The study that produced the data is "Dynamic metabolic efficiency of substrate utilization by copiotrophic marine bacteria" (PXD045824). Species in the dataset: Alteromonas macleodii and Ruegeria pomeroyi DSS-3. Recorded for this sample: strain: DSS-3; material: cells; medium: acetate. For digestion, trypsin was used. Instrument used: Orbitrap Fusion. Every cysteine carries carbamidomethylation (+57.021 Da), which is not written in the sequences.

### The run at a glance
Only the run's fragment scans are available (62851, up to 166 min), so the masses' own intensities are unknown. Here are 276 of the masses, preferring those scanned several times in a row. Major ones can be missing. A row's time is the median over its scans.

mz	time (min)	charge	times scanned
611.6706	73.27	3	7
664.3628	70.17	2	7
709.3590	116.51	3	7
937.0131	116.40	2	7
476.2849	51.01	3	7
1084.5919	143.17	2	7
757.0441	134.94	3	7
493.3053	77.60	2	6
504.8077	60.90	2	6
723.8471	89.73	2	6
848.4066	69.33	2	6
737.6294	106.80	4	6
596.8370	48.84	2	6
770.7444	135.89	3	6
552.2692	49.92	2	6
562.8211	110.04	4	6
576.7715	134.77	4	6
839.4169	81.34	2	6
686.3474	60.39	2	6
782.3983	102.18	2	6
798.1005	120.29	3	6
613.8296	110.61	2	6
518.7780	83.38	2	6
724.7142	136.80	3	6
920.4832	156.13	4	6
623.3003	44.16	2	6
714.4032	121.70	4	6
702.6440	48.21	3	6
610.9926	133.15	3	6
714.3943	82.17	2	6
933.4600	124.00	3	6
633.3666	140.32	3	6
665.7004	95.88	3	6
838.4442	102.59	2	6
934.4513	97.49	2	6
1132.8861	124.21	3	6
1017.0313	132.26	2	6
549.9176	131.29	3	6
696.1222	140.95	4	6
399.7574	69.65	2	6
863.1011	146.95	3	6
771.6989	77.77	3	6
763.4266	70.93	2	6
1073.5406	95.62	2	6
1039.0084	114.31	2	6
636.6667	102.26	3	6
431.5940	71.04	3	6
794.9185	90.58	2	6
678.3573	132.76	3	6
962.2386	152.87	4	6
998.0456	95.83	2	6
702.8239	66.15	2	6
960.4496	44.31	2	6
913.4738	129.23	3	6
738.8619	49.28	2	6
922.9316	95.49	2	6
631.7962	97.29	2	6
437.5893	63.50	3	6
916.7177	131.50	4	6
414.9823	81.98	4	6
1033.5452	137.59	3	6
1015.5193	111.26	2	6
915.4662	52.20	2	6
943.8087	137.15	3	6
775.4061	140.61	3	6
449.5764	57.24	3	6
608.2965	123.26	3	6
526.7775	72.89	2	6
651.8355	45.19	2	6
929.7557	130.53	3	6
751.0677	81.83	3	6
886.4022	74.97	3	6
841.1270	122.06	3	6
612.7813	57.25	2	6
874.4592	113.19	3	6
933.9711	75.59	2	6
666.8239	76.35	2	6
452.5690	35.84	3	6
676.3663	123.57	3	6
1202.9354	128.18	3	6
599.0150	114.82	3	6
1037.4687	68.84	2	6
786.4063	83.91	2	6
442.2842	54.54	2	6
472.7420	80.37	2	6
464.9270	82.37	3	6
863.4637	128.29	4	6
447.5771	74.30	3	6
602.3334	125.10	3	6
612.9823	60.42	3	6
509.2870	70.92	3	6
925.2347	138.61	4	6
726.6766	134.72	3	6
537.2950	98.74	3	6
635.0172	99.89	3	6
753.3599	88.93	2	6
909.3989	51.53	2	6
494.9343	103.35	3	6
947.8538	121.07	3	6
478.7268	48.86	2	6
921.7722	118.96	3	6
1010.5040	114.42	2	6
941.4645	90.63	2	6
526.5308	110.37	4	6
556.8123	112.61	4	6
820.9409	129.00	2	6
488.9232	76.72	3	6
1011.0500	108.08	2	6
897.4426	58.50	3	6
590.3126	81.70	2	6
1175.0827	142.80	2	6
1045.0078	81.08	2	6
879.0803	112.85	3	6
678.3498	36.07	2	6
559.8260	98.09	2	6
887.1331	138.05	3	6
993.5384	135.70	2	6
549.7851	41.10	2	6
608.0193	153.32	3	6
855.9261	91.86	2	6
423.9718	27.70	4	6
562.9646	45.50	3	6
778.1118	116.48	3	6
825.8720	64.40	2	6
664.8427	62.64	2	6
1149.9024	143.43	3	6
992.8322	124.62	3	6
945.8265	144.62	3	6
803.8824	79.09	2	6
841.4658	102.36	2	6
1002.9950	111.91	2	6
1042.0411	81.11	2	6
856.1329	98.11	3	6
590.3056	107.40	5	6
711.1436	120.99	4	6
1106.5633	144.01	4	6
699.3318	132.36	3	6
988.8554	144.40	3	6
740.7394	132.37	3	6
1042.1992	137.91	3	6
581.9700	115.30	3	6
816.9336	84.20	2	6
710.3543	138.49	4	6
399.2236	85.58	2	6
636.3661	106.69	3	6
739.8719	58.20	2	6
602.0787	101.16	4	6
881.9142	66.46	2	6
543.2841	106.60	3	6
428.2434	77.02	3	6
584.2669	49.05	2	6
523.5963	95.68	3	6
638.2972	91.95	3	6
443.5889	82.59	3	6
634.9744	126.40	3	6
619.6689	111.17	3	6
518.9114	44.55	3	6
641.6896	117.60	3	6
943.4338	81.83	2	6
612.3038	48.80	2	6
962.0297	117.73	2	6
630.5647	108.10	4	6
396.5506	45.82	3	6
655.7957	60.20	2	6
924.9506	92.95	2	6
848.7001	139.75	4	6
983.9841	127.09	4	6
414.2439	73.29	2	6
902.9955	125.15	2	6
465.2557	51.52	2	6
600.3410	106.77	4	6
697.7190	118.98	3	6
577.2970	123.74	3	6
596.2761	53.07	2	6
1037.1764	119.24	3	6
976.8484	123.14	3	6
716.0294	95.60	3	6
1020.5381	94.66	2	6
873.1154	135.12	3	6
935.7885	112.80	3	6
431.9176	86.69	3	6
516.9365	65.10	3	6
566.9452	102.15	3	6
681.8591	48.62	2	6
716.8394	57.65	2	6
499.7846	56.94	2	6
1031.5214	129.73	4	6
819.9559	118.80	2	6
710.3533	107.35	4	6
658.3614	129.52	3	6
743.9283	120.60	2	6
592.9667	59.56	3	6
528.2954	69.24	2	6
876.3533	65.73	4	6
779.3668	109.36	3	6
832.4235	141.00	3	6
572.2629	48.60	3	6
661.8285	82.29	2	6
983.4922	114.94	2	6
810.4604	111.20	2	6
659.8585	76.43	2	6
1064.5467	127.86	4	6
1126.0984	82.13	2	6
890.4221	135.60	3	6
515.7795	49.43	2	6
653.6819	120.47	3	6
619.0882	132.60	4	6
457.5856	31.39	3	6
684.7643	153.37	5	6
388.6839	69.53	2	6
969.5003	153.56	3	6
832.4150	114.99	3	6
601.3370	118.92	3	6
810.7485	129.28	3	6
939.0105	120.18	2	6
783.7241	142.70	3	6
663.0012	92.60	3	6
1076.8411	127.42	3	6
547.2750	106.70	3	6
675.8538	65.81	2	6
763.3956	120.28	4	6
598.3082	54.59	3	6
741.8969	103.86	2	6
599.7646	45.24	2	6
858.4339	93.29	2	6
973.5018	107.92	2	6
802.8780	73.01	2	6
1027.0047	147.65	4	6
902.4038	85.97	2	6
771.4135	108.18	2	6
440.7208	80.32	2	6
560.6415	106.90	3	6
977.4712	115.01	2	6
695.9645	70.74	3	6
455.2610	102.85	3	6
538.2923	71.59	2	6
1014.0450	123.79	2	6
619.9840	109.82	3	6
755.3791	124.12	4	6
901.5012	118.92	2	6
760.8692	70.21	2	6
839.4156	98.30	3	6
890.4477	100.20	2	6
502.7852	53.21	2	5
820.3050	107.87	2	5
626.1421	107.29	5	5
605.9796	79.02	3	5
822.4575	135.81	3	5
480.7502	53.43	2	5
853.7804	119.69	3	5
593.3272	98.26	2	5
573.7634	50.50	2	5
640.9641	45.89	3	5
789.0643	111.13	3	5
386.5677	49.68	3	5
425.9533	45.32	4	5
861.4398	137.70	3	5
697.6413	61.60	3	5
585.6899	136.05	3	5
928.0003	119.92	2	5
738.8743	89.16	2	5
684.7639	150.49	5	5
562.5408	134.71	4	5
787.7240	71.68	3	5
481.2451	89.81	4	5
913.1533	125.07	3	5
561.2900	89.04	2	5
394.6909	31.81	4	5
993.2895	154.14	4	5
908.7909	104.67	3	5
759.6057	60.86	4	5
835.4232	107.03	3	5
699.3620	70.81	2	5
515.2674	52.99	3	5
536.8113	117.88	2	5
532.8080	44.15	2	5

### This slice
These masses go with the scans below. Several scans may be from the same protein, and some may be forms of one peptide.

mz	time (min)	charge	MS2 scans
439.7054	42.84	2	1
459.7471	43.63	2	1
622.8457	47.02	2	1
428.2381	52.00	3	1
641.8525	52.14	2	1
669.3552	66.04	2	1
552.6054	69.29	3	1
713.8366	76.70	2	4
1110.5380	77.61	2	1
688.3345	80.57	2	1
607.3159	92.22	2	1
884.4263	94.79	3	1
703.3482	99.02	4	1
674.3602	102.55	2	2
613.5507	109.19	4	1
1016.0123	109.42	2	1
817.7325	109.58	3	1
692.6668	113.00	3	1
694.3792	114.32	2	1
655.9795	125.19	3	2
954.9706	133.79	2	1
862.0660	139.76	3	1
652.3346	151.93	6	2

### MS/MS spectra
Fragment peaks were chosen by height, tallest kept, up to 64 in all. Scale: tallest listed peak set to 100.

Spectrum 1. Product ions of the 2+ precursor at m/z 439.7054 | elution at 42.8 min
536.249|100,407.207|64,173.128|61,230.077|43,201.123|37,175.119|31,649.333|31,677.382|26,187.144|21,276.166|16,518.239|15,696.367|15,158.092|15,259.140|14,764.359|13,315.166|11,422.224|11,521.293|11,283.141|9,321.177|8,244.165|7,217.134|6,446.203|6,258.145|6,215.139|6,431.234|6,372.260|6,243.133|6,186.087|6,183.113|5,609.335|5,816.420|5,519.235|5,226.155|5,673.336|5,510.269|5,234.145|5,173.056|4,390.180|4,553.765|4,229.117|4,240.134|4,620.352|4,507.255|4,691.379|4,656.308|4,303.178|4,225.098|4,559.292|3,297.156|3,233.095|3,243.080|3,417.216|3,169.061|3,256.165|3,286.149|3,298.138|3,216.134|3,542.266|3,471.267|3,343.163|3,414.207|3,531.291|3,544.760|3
Fragment ions:
y1 175.119
y2 276.166
y3 407.207
y4 536.249
y5 649.333
y6 764.359
b3 230.077
b4 343.163
y1-17 158.092
y2-17 259.140
y3-17 390.180
y4-18 518.239
a4 315.166
GD internal 173.056
LE-28 internal 215.139
DL internal 229.117
MT internal 233.095
LE internal 243.133
Match: GGDLEMTR
Confidence: 99%
Probably mixed in: SLGVVTSSK (2+, m/z 439.25): b2 201.123, y2 234.145, b3 258.145, y3 321.177, y4 422.224, y5 521.293, y7 677.382

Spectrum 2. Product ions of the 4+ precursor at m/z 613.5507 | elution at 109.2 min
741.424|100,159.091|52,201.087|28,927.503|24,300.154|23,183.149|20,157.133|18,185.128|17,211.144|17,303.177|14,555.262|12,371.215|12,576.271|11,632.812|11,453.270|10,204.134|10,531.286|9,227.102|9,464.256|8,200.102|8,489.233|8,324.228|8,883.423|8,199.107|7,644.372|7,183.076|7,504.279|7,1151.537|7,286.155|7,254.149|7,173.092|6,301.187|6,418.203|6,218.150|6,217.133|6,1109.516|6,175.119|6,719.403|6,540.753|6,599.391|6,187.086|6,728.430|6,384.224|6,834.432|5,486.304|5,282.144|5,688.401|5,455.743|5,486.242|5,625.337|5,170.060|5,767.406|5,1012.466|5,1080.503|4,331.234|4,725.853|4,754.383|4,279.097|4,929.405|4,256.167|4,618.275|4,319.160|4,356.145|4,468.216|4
Fragment ions:
y2 204.134
y3 319.160
y5 504.279
y7 719.403
y8 834.432
y10 1080.503
y10^2+ 540.753
y11 1151.537
y11^2+ 576.271
y12^2+ 632.812
y13^2+ 725.853
b2 185.128
b3 256.167
b4 384.224
a2 157.133
LAD internal 300.154
PIYD internal 489.233
PIYDE internal 618.275
W immonium 159.091
Match: ALAQPIYDEWLADMDSKGKDGK
Confidence: 99%
Probably mixed in: KFPLLEPEEEYMLAK (3+, m/z 612.99): y2 218.150, y3 331.234, b4 486.304, b5 599.391, y5 625.337, b6 728.430, y6 754.383, y7 883.423, y8 1012.466, y9 1109.516

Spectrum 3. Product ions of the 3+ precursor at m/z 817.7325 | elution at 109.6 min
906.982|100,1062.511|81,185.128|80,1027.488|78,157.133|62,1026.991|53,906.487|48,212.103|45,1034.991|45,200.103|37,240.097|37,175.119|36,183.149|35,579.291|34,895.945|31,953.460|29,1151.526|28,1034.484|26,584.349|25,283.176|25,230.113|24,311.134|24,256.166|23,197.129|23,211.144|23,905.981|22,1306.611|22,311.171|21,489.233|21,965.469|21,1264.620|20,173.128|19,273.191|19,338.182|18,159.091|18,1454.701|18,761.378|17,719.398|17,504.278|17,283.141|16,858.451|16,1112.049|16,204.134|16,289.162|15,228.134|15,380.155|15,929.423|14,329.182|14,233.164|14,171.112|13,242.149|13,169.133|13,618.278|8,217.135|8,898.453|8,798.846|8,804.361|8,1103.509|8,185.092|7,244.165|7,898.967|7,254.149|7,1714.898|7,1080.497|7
The same neutral mass as scan 2, at another charge and at about the same time. Recurring here: scan 2's b2, b3, y2, y5, y7, y10 and y11.
Fragment ions:
y2 204.134
y5 504.278
y7 719.398
y9 965.469
y10 1080.497
y11 1151.526
y12 1264.620
y16^2+ 929.423
y18^2+ 1034.484
b2 185.128
b3 256.166
a2 157.133
PIYD internal 489.233
PIYDE internal 618.278
W immonium 159.091
y18^2+ isotope 1034.991
Match: ALAQPIYDEWLADMDSKGKDGK
Confidence: 99%

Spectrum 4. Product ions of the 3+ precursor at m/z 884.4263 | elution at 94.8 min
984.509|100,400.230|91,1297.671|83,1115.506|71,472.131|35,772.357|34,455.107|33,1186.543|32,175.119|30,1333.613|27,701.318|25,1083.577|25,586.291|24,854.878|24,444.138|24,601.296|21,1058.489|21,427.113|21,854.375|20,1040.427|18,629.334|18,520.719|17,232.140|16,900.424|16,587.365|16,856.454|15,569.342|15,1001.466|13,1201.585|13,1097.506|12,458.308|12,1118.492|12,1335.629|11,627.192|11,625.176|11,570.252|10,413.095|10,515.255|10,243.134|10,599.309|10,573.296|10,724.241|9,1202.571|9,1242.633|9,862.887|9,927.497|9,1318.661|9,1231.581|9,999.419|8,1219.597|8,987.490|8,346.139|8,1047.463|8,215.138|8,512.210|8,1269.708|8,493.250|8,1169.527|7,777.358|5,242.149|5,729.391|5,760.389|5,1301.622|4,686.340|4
Fragment ions:
y1 175.119
y4 400.230
y5 515.255
y6 586.291
y7 701.318
y8 772.357
y9 900.424
y10 1001.466
y11 1058.489
y12 1115.506
y13 1186.543
y14 1333.613
b3 242.149
b6 599.309
b7 686.340
b9 856.454
b10^2+ 493.250
b12 1219.597
b13 1318.661
y12-18 1097.506
y13-17 1169.527
b12-18 1201.585
b12-17 1202.571
b12-18^2+ 601.296
b13-17 1301.622
LE-28 internal 215.138
LE internal 243.134
Match: AAVDKNSGLEFSVFAGGTQADADGPAR
Confidence: 99%

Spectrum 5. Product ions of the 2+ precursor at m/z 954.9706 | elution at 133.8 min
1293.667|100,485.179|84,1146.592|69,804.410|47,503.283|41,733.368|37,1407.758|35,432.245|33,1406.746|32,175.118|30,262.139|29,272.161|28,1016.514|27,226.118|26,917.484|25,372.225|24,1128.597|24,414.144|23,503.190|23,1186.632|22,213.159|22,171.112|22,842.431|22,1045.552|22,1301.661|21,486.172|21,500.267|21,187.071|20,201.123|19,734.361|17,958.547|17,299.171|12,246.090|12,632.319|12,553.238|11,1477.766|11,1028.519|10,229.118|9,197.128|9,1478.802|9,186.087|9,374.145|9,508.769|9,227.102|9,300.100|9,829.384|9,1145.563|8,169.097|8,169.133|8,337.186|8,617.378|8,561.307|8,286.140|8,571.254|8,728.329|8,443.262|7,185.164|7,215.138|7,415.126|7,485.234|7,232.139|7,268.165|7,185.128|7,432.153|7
Fragment ions:
y2 262.139
y4 432.245
y5 503.283
y6 632.319
y7 733.368
y8 804.410
y9 917.484
y10 1045.552
y11 1146.592
y12 1293.667
y13 1406.746
y14 1477.766
b2 187.071
b4 432.153
b5 503.190
y10-17 1028.519
y11-18 1128.597
b3-18 300.100
b4-18 414.144
b4-17 415.126
b5-18 485.179
b5-17 486.172
GI internal 171.112
AL internal 185.128
NA internal 186.087
ID-28 internal 201.123
ID internal 229.118
MN internal 246.090
GID internal 286.140
NAL internal 299.171
GMNA internal 374.145
y13 isotope 1407.758
Match: EGMNALFTQIATEAGIDK
Confidence: 99%

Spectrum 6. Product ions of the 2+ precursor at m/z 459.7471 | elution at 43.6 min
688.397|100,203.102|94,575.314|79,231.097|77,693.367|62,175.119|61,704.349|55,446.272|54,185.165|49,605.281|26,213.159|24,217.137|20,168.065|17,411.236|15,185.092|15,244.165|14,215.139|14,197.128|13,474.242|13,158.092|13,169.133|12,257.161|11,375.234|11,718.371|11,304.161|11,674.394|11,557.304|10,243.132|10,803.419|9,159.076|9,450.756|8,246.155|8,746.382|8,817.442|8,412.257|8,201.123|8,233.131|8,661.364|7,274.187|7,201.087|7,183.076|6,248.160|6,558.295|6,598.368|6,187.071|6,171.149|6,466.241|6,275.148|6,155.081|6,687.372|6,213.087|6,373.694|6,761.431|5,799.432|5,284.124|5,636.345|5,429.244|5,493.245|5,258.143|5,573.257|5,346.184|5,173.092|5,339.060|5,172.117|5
Fragment ions:
y1 175.119
y2 274.187
y3 375.234
y4 446.272
y5 575.314
y6 688.397
y7 817.442
b2 231.097
y1-17 158.092
y2-17 257.161
y4-17 429.244
y5-18 557.304
y7-18 799.432
b2-18 213.087
a2 203.102
AT-18 internal 155.081
AT internal 173.092
EA-18 internal 183.076
EA internal 201.087
TV internal 201.123
EI-28 internal 215.139
EI internal 243.132
Match: TEIEATVR
Confidence: 99%

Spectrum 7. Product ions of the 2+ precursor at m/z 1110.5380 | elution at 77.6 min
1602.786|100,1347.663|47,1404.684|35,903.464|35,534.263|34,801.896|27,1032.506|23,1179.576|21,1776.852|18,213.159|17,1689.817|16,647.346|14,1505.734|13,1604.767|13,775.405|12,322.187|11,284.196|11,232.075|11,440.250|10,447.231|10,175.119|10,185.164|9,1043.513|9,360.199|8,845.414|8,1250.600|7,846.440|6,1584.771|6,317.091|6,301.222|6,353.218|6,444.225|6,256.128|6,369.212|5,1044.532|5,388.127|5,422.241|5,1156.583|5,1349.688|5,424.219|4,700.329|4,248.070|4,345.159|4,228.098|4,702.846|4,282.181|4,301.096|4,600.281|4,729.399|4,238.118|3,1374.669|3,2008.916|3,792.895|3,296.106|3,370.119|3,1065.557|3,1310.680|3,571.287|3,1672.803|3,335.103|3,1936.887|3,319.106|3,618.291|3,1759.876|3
Fragment ions:
y1 175.119
y3 360.199
y4 447.231
y5 534.263
y6 647.346
y7 775.405
y8 846.440
y9 903.464
y10 1032.506
y11 1179.576
y12 1250.600
y13 1347.663
y14 1404.684
y14^2+ 702.846
y15 1505.734
y16 1602.786
y16^2+ 801.896
y17 1689.817
y17^2+ 845.414
y18 1776.852
y19 1936.887
b2 213.159
b3 284.196
b4 444.225
b6 618.291
y16-18 1584.771
y16-18^2+ 792.895
y17-17 1672.803
b6-18 600.281
a2 185.164
AC internal 232.075
PTG-18 internal 238.118
CS internal 248.070
PTG internal 256.128
ACS-18 internal 301.096
CSS-18 internal 317.091
ACS internal 319.106
CSS internal 335.103
LAC internal 345.159
PTGPA internal 424.219
PTGPAF internal 571.287
Match: VLACSSPTGPAFEGAQISSGQR
Confidence: 99%

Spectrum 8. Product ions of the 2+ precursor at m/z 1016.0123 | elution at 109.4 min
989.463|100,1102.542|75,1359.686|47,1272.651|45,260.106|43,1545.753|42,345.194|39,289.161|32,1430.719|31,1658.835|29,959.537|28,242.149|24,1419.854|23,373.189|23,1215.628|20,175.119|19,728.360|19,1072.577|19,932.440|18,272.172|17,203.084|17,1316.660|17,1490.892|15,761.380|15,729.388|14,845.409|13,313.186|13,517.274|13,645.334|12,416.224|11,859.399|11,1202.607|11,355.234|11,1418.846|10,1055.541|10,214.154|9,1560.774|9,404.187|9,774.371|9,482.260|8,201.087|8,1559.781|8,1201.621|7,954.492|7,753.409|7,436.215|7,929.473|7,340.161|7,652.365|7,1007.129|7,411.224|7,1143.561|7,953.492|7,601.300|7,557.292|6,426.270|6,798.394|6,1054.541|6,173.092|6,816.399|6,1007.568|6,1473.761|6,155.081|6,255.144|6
Fragment ions:
y1 175.119
y2 272.172
y4 416.224
y5 517.274
y6 645.334
y7 774.371
y8 845.409
y9 932.440
y10 989.463
y11 1102.542
y12 1215.628
y13 1272.651
y14 1359.686
y15 1430.719
y16 1545.753
y17 1658.835
b2 203.084
b3 260.106
b4 373.189
b6 601.300
b10 929.473
y2-17 255.144
a4 345.194
AGI internal 242.149
AGIL internal 355.234
Match: MAGILDASGLIGSAEQTGSPR
Confidence: 99%
Probably mixed in: AEGYNVAATYAGNDEAATAFTAETGIATYK (3+, m/z 1014.47): b2 201.087, y3 411.224, y4 482.260, y6 652.365, y7 753.409, y9 953.492, y10 1054.541

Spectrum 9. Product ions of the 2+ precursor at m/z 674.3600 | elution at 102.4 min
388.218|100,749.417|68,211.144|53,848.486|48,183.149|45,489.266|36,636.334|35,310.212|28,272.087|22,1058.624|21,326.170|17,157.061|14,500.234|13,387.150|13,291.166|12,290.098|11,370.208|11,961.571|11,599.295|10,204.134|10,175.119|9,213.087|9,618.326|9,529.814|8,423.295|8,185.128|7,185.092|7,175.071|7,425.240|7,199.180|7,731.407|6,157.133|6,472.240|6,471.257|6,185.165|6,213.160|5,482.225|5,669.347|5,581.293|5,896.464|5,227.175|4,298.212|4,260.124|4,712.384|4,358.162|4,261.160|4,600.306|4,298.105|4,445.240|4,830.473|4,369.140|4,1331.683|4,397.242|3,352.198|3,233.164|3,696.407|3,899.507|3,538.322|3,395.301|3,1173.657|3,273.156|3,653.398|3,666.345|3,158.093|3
Fragment ions:
y2 204.134
y3 291.166
y4 388.218
y5 489.266
y6 636.334
y7 749.417
y8 848.486
y9 961.571
y10 1058.624
y10^2+ 529.814
y11 1173.657
b2 175.071
b3 290.098
b4 387.150
b5 500.234
b7 712.384
y3-18 273.156
y4-18 370.208
y5-18 471.257
y5-17 472.240
y6-18 618.326
y7-18 731.407
y8-18 830.473
b2-18 157.061
b3-18 272.087
b4-18 369.140
b5-18 482.225
b6-18 581.293
PL-28 internal 183.149
PS internal 185.092
LV-28 internal 185.165
PL internal 211.144
DP internal 213.087
LV internal 213.160
LF-28 internal 233.164
LF internal 261.160
PLV internal 310.212
DPL internal 326.170
PLVL internal 423.295
DPLV internal 425.240
Match: SSDPLVLFTPSGK
Confidence: 99%

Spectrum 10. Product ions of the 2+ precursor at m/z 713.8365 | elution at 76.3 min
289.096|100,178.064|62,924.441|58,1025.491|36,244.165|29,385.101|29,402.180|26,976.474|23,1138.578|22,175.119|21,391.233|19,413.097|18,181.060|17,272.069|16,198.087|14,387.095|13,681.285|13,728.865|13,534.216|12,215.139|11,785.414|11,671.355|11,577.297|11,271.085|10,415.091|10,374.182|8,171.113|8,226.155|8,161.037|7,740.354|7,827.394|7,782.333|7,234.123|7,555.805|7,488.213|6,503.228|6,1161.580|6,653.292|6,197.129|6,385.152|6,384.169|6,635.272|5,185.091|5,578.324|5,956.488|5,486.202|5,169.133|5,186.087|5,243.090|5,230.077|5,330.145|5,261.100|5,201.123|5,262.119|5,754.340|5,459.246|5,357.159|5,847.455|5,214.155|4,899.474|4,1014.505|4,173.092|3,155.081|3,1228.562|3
Fragment ions:
y2 244.165
y3 391.233
y5 577.297
y6 740.354
y7 827.394
y8 924.441
y9 1025.491
y10 1138.578
b2 289.096
b3 402.180
b4 503.228
y2-18 226.155
b2-18 271.085
b2-17 272.069
b3-18 384.169
b3-17 385.152
b4-17 486.202
a2 261.100
a3 374.182
PS internal 185.091
IT-18 internal 197.129
IT internal 215.139
PSYGE internal 534.216
PSYGEF internal 681.285
Match: CQITPSYGEFPK
Confidence: 99%

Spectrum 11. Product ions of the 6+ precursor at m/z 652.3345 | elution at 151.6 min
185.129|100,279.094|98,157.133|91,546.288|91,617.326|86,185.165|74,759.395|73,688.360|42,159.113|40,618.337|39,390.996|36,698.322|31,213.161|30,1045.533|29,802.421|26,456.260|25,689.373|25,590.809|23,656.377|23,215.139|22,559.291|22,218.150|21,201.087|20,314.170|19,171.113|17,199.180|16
Fragment ions: no ion series assigned
Match: not identified

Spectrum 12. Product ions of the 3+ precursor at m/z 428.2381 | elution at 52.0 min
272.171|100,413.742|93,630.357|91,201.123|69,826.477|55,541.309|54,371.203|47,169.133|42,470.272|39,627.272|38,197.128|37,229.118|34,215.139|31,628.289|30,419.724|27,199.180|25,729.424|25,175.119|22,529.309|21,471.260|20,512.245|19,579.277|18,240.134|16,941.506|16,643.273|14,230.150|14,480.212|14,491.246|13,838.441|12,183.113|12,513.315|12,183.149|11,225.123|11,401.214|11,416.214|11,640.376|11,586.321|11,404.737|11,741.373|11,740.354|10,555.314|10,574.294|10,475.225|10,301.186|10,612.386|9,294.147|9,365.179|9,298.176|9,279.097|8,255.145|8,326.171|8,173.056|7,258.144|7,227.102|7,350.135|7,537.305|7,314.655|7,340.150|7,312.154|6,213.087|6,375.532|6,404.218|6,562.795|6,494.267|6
Fragment ions:
y1 175.119
y2 272.171
y3 401.214
y4 529.309
y5 630.357
y6 729.424
y7 826.477
y7^2+ 413.742
y8 941.506
y8^2+ 471.260
b2 229.118
y2-17 255.145
y7-18^2+ 404.737
a2 201.123
PV-28 internal 169.133
PV internal 197.128
DP internal 213.087
EP internal 227.102
TK internal 230.150
KE-18 internal 240.134
KE internal 258.144
PVT internal 298.176
DPV internal 312.154
IDP internal 326.171
PVTKE internal 555.314
Match: VEIDPVTKEPR
Confidence: 99%

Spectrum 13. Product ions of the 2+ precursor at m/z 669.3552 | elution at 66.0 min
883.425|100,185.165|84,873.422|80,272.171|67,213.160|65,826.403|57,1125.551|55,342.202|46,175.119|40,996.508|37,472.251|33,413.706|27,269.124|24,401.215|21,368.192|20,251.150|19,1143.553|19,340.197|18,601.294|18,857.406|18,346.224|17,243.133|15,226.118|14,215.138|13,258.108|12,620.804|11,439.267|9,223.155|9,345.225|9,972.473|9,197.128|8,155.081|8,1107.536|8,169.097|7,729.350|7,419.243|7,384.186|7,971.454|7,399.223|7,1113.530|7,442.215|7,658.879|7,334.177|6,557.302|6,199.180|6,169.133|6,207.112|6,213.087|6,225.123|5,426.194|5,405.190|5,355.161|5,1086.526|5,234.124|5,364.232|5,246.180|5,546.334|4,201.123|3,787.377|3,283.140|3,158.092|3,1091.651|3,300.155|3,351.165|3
Fragment ions:
y1 175.119
y3 401.215
y4 472.251
y5 601.294
y6 729.350
y7 826.403
y7^2+ 413.706
y8 883.425
y8^2+ 442.215
y9 996.508
y10 1125.551
b2 213.160
b3 342.202
y1-17 158.092
y3-17 384.186
y7-17^2+ 405.190
y10-18 1107.536
a2 185.165
GP internal 155.081
AP internal 169.097
IE-28 internal 215.138
IE-18 internal 225.123
PQ internal 226.118
IE internal 243.133
QE internal 258.108
GPQ internal 283.140
ELG internal 300.155
PQE internal 355.161
Match: VIELGPQEAPER
Confidence: 99%
Probably mixed in: VPGNVPNQDMLR (2+, m/z 670.34): b2 197.128, b4 368.192, y3 419.243, y7 873.422, y10 1143.553

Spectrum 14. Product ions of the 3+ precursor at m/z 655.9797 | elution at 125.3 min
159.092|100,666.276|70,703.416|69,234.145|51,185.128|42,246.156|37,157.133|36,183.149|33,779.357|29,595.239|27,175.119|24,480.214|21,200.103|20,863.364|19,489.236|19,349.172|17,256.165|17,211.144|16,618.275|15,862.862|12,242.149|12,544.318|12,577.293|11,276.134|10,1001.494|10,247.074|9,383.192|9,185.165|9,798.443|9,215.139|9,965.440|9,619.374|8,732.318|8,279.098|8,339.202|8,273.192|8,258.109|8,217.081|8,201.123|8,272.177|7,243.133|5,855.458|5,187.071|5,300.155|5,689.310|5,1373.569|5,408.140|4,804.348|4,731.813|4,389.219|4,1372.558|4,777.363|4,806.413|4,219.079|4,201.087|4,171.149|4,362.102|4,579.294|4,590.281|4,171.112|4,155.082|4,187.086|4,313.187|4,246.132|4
Relative to scan 2, this peptide measures about 485.26 Da lighter. The peaks in common include scan 2's b2 and b3. Moved by the same mass: scan 2's y7 to 234.145 (y2 here), y8 to 349.172 (y3 here), y10 to 595.239 (y5 here), y11 to 666.276 (y6 here).
Fragment ions:
y2 234.145
y3 349.172
y4 480.214
y5 595.239
y6 666.276
y7 779.357
y8 965.440
b2 185.128
b3 256.165
b9 1001.494
a2 157.133
PI-28 internal 183.149
AD internal 187.071
AQ internal 200.103
PI internal 211.144
DM-28 internal 219.079
DM internal 247.074
YD internal 279.098
LAD internal 300.155
LAQ internal 313.187
QPI internal 339.202
DMD internal 362.102
YDE internal 408.140
PIYD internal 489.236
PIYDE internal 618.275
W immonium 159.092
Match: ALAQPIYDEWLADMDSK
Confidence: 99%

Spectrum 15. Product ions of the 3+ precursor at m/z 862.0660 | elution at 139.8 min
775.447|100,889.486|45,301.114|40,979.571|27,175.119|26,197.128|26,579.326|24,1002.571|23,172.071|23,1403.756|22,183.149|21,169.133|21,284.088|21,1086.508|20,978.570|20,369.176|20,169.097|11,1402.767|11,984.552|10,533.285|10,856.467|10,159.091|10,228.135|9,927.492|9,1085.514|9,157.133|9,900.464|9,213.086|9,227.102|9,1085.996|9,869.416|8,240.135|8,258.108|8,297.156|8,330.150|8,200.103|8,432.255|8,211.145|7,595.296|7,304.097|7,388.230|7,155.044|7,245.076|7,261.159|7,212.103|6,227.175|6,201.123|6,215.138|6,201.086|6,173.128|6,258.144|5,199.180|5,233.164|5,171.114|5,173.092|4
Fragment ions: no ion series assigned
Match: no confident match

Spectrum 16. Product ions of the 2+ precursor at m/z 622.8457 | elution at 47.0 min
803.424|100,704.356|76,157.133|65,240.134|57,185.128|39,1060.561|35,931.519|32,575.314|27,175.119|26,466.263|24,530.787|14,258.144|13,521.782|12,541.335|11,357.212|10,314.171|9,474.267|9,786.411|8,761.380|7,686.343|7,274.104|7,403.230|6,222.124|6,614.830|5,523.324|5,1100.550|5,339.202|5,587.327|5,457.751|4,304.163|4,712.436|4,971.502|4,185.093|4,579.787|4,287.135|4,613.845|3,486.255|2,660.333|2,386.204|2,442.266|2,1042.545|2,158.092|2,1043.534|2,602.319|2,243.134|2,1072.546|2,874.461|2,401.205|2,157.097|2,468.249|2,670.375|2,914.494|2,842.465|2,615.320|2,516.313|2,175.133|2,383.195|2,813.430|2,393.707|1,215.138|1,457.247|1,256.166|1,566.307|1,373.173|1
Fragment ions:
y1 175.119
y2 304.163
y3 403.230
y4 474.267
y5 575.314
y6 704.356
y7 803.424
y8 931.519
y8^2+ 466.263
y9 1060.561
y9^2+ 530.787
y10^2+ 587.327
b2 185.128
b3 314.171
b4 442.266
b5 541.335
b6 670.375
b8 842.465
y1-17 158.092
y2-17 287.135
y3-17 386.204
y6-18 686.343
y7-17^2+ 393.707
y8-17 914.494
y8-17^2+ 457.751
y9-18 1042.545
y9-17 1043.534
y9-18^2+ 521.782
b5-18 523.324
a2 157.133
p-18^2+ 613.845
IE-28 internal 215.138
EK-18 internal 240.134
IE internal 243.134
EK internal 258.144
EKV-18 internal 339.202
EKV internal 357.212
VETA internal 401.205
Match: AIEKVETAVER
Confidence: 99%
Probably mixed in: TGDVITEAGQQK (2+, m/z 623.82): b3 274.104, b4 373.173, b5 486.255, y6 660.333, y7 761.380, y8 874.461

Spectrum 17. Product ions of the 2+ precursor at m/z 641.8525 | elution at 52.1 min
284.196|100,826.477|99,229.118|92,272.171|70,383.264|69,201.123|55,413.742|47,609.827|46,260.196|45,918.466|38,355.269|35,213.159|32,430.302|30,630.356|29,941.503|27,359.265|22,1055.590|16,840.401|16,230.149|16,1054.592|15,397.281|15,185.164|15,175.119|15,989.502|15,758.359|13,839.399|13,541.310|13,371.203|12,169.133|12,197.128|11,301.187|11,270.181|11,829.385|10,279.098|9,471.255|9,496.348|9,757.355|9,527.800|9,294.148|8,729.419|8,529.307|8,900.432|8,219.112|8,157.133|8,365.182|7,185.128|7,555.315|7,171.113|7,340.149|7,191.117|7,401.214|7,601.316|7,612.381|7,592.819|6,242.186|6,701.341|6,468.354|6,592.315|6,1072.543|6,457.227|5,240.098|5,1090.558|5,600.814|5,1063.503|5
Same neutral mass as scan 12, at another charge and at about the same time. The peaks in common include scan 12's y3, y4, y5, y6, y7, y7^2+, y8 and y8^2+.
Fragment ions:
y1 175.119
y2 272.171
y3 401.214
y4 529.307
y5 630.356
y6 729.419
y7 826.477
y7^2+ 413.742
y8 941.503
y8^2+ 471.255
y9 1054.592
y9^2+ 527.800
y10^2+ 592.315
b2 229.118
b4 457.227
a2 201.123
PVTKE internal 555.315
y10^2+ isotope 592.819
y9 isotope 1055.590
Match: VEIDPVTKEPR
Confidence: 99%
Probably mixed in: RVDVAVYDAM[Oxidation]K (2+, m/z 641.82): y2 294.148, y3 365.182, b3 371.203, b5 541.310, b8 918.466, b9 989.502

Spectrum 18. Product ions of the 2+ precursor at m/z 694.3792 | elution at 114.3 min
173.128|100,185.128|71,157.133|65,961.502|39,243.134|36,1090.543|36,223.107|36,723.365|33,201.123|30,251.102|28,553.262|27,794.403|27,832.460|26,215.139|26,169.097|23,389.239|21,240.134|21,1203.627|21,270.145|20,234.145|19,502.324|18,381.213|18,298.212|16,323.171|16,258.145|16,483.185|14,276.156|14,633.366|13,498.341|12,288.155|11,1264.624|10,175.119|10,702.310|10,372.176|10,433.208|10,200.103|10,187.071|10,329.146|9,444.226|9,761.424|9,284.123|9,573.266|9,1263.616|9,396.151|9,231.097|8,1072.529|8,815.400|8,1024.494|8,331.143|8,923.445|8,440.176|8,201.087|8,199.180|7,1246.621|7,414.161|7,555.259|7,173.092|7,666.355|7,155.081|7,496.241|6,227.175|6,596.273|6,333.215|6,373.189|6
Fragment ions:
y2 276.156
y3 389.239
y4 502.324
y5 633.366
y6 761.424
y6^2+ 381.213
y7 832.460
y8 961.502
y9 1090.543
y10 1203.627
b2 185.128
b3 298.212
y2-18 258.145
y9-18 1072.529
a2 157.133
EAQ internal 329.146
AQM internal 331.143
LEE internal 372.176
QML internal 373.189
AQML internal 444.226
Match: ALLEEAQMLIEK
Confidence: 99%
Probably mixed in: SISYYSIPAATEAGLGDFSK (3+, m/z 693.01): b2 201.123, y2 234.145, b3 288.155, y4 496.241, y5 553.262, y7 723.365, y8 794.403, y9 923.445, y10 1024.494, y13 1263.616

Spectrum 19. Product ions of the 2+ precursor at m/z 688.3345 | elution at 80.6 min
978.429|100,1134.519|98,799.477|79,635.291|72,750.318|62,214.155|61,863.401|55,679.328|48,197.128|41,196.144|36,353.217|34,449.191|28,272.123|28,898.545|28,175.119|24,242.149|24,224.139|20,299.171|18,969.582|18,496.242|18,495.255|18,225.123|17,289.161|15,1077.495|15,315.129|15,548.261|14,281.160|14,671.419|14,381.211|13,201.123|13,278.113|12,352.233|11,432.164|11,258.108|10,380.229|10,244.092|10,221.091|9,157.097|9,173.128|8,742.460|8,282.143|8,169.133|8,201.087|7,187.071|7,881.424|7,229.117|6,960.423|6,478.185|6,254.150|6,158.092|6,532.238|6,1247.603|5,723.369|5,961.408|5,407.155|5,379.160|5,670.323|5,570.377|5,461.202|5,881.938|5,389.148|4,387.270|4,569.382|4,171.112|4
Fragment ions:
y1 175.119
y3 289.161
y4 449.191
y5 548.261
y6 635.291
y7 750.318
y8 863.401
y9 978.429
y10 1077.495
y11 1134.519
y12 1247.603
b2 242.149
b3 299.171
y1-17 158.092
y4-17 432.164
y9-18 960.423
y9-17 961.408
b2-18 224.139
b2-17 225.123
b3-18 281.160
b3-17 282.143
b4-18 380.229
b4-17 381.211
b5-18 495.255
b5-17 496.242
b7-18 723.369
a2 214.155
p-18^2+ 679.328
GV internal 157.097
LG internal 171.112
DL-28 internal 201.123
DL internal 229.117
GVD internal 272.123
Match: QLGVDLDSVCGGR
Confidence: 99%
Probably mixed in: YGGEAVGAGNILVR (2+, m/z 688.37): b2 221.091, b3 278.113, y3 387.270, b4 407.155, y6 671.419, y7 742.460, y8 799.477, y9 898.545, y10 969.582

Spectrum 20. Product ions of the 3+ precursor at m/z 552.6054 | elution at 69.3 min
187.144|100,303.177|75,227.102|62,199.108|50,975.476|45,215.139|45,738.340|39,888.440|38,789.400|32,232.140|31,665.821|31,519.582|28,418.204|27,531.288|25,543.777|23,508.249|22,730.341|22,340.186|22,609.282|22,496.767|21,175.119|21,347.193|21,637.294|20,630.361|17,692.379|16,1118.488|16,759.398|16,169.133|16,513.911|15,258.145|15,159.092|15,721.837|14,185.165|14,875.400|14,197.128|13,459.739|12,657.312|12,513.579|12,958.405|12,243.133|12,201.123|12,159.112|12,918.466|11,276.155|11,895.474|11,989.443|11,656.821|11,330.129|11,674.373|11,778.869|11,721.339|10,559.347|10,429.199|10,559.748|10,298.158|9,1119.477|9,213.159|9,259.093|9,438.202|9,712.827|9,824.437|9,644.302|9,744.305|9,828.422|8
Fragment ions:
y1 175.119
y2 232.140
y4 508.249
y5 637.294
y6 738.340
y7 875.400
y7^2+ 438.202
y8 989.443
y9 1118.488
y9^2+ 559.748
y10^2+ 609.282
y11^2+ 665.821
y12^2+ 730.341
y13^2+ 778.869
y13^3+ 519.582
b2 197.128
b8 918.466
b8^2+ 459.739
y7-18^2+ 429.199
y11-18^2+ 656.821
y11-17^2+ 657.312
y12-18^2+ 721.339
y12-17^2+ 721.837
a2 169.133
PEL internal 340.186
Match: VPELVENHTEFEGR
Confidence: 99%

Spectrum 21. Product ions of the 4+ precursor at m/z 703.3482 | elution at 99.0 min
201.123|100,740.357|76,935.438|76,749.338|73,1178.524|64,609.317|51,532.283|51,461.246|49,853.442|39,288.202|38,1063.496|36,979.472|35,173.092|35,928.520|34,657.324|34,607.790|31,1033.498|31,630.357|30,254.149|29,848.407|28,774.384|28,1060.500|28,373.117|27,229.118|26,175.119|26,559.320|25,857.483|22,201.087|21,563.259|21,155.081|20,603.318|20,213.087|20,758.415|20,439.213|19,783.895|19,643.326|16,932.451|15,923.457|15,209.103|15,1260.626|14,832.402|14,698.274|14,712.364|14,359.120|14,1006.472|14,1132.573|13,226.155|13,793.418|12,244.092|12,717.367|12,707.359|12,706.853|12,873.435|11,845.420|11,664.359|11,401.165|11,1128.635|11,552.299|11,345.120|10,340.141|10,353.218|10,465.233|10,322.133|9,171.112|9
Fragment ions:
y1 175.119
y5 461.246
y6 532.283
y7 603.318
y8 717.367
y9 774.384
y10 845.420
y11 932.451
y12 1033.498
y13 1132.573
y17^2+ 793.418
y18^2+ 873.435
y20^2+ 979.472
b2 209.103
b3 340.141
b4 439.213
b5 552.299
b6 609.317
b7 740.357
b8 853.442
b3-18 322.133
a7 712.364
PDC internal 373.117
Match: HAMVLGMIPDCPLDKVTSAGNAAGTGAR
Confidence: 99%
Probably mixed in: DIDGASVWCDIR (2+, m/z 703.82): b2 229.118, y2 288.202, b4 401.165, y4 563.259, y5 749.338, y6 848.407, y7 935.438, y8 1006.472, y9 1063.496, y10 1178.524

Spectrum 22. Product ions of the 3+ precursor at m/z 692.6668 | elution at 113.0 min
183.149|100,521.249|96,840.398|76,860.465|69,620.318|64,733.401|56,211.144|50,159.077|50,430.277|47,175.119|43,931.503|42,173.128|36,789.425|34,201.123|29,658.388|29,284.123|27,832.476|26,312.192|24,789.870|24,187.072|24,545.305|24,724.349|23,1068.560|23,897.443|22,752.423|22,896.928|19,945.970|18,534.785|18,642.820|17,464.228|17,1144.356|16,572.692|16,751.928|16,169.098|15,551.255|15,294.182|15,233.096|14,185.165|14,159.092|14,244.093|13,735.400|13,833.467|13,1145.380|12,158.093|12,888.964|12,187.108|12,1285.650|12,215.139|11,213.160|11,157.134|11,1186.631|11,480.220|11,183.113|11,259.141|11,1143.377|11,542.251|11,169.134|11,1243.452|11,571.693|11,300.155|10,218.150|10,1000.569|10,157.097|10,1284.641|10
Fragment ions:
y1 175.119
y4 430.277
y5 545.305
y6 658.388
y7 789.425
y8 860.465
y9 931.503
y10 1068.560
y10^2+ 534.785
y12 1284.641
y12^2+ 642.820
y13^2+ 724.349
y14^2+ 789.870
y15^2+ 840.398
y16^2+ 896.928
b2 187.072
b3 284.123
y1-17 158.093
a2 159.077
PLT-18 internal 294.182
LDA internal 300.155
PLT internal 312.192
y12 isotope 1285.650
Match: DAPLTMYTDHAAMLDALAR
Confidence: 99%

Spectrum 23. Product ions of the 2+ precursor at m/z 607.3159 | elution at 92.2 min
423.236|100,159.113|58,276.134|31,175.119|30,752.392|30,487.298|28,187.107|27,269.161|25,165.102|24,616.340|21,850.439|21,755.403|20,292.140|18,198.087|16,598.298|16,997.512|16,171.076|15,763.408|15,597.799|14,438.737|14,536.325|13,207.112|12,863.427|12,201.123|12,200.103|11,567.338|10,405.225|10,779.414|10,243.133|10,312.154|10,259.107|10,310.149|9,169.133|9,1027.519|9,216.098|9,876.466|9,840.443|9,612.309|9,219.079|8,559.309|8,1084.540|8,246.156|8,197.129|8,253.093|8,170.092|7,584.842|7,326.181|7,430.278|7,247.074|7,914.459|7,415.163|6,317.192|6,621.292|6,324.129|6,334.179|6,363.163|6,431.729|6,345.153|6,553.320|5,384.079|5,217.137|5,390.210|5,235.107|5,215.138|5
Fragment ions:
y2 269.161
y3 326.181
y4 423.236
y5 536.325
y7 752.392
y9 1027.519
b2 187.107
b3 334.179
y4-18 405.225
y8-17 863.427
y8-18^2+ 431.729
a2 159.113
PGH internal 292.140
FQS-18 internal 345.153
FQS internal 363.163
Match: SVFQSELPGHI
Confidence: 99%

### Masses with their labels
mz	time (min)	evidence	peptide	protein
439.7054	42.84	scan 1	GGDLEMTR	Iron-sulfur cluster-binding protein (Q5LRT3)
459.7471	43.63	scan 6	TEIEATVR	Iron-sulfur cluster-binding protein (Q5LRT3)
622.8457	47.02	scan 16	AIEKVETAVER	Iron-sulfur cluster-binding protein (Q5LRT3)
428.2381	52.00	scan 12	VEIDPVTKEPR	Iron-sulfur cluster-binding protein (Q5LRT3)
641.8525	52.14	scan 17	VEIDPVTKEPR	Iron-sulfur cluster-binding protein (Q5LRT3)
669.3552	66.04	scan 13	VIELGPQEAPER	Membrane protein, putative (Q5LRW0)
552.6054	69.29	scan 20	VPELVENHTEFEGR	TRAP dicarboxylate transporter, DctP subunit (Q5LM71)
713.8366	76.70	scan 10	CQITPSYGEFPK	Iron-sulfur cluster-binding protein (Q5LRT3)
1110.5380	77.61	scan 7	VLACSSPTGPAFEGAQISSGQR	Iron-sulfur cluster-binding protein (Q5LRT3)
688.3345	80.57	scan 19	QLGVDLDSVCGGR	Iron-sulfur cluster-binding protein (Q5LRT3)
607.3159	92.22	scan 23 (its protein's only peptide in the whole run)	SVFQSELPGHI	Hpt domain protein (Q5LWI0) (rests on one peptide)
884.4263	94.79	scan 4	AAVDKNSGLEFSVFAGGTQADADGPAR	TRAP dicarboxylate transporter, DctP subunit (Q5LM71)
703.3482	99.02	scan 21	HAMVLGMIPDCPLDKVTSAGNAAGTGAR	Iron-sulfur cluster-binding protein (Q5LRT3)
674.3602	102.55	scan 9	SSDPLVLFTPSGK	Iron-sulfur cluster-binding protein (Q5LRT3)
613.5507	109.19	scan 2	ALAQPIYDEWLADMDSKGKDGK	TRAP dicarboxylate transporter, DctP subunit (Q5LM71)
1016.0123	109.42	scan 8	MAGILDASGLIGSAEQTGSPR	Iron-sulfur cluster-binding protein (Q5LRT3)
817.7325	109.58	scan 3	ALAQPIYDEWLADMDSKGKDGK	TRAP dicarboxylate transporter, DctP subunit (Q5LM71)
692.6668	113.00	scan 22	DAPLTMYTDHAAMLDALAR	Membrane protein, putative (Q5LRW0)
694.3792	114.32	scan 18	ALLEEAQMLIEK	TRAP dicarboxylate transporter, DctP subunit (Q5LM71)
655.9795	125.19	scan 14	ALAQPIYDEWLADMDSK	TRAP dicarboxylate transporter, DctP subunit (Q5LM71)
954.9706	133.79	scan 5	EGMNALFTQIATEAGIDK	Iron-sulfur cluster-binding protein (Q5LRT3)
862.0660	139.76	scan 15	no label	-
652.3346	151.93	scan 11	no label	-

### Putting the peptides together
- Scans 1, 5, 6, 7, 8, 9, 10, 12, 16, 17, 19 and 21: 11 peptides of Iron-sulfur cluster-binding protein (SPO2041, Q5LRT3). These scans cover residues 2-14, 30-42, 48-59, 267-274, 278-295, 400-421, 430-440, 481-501, 574-601 and 611-629 of its 679 residues.
- Scans 2, 3, 4, 14, 18 and 20: 5 peptides of TRAP dicarboxylate transporter, DctP subunit (SPO3693, Q5LM71). These scans cover residues 239-252, 277-303 and 326-359 of its 366 residues.
- Scans 13 and 22: 2 peptides of Membrane protein, putative (SPO2013, Q5LRW0). These scans cover residues 241-252 and 267-285 of its 498 residues.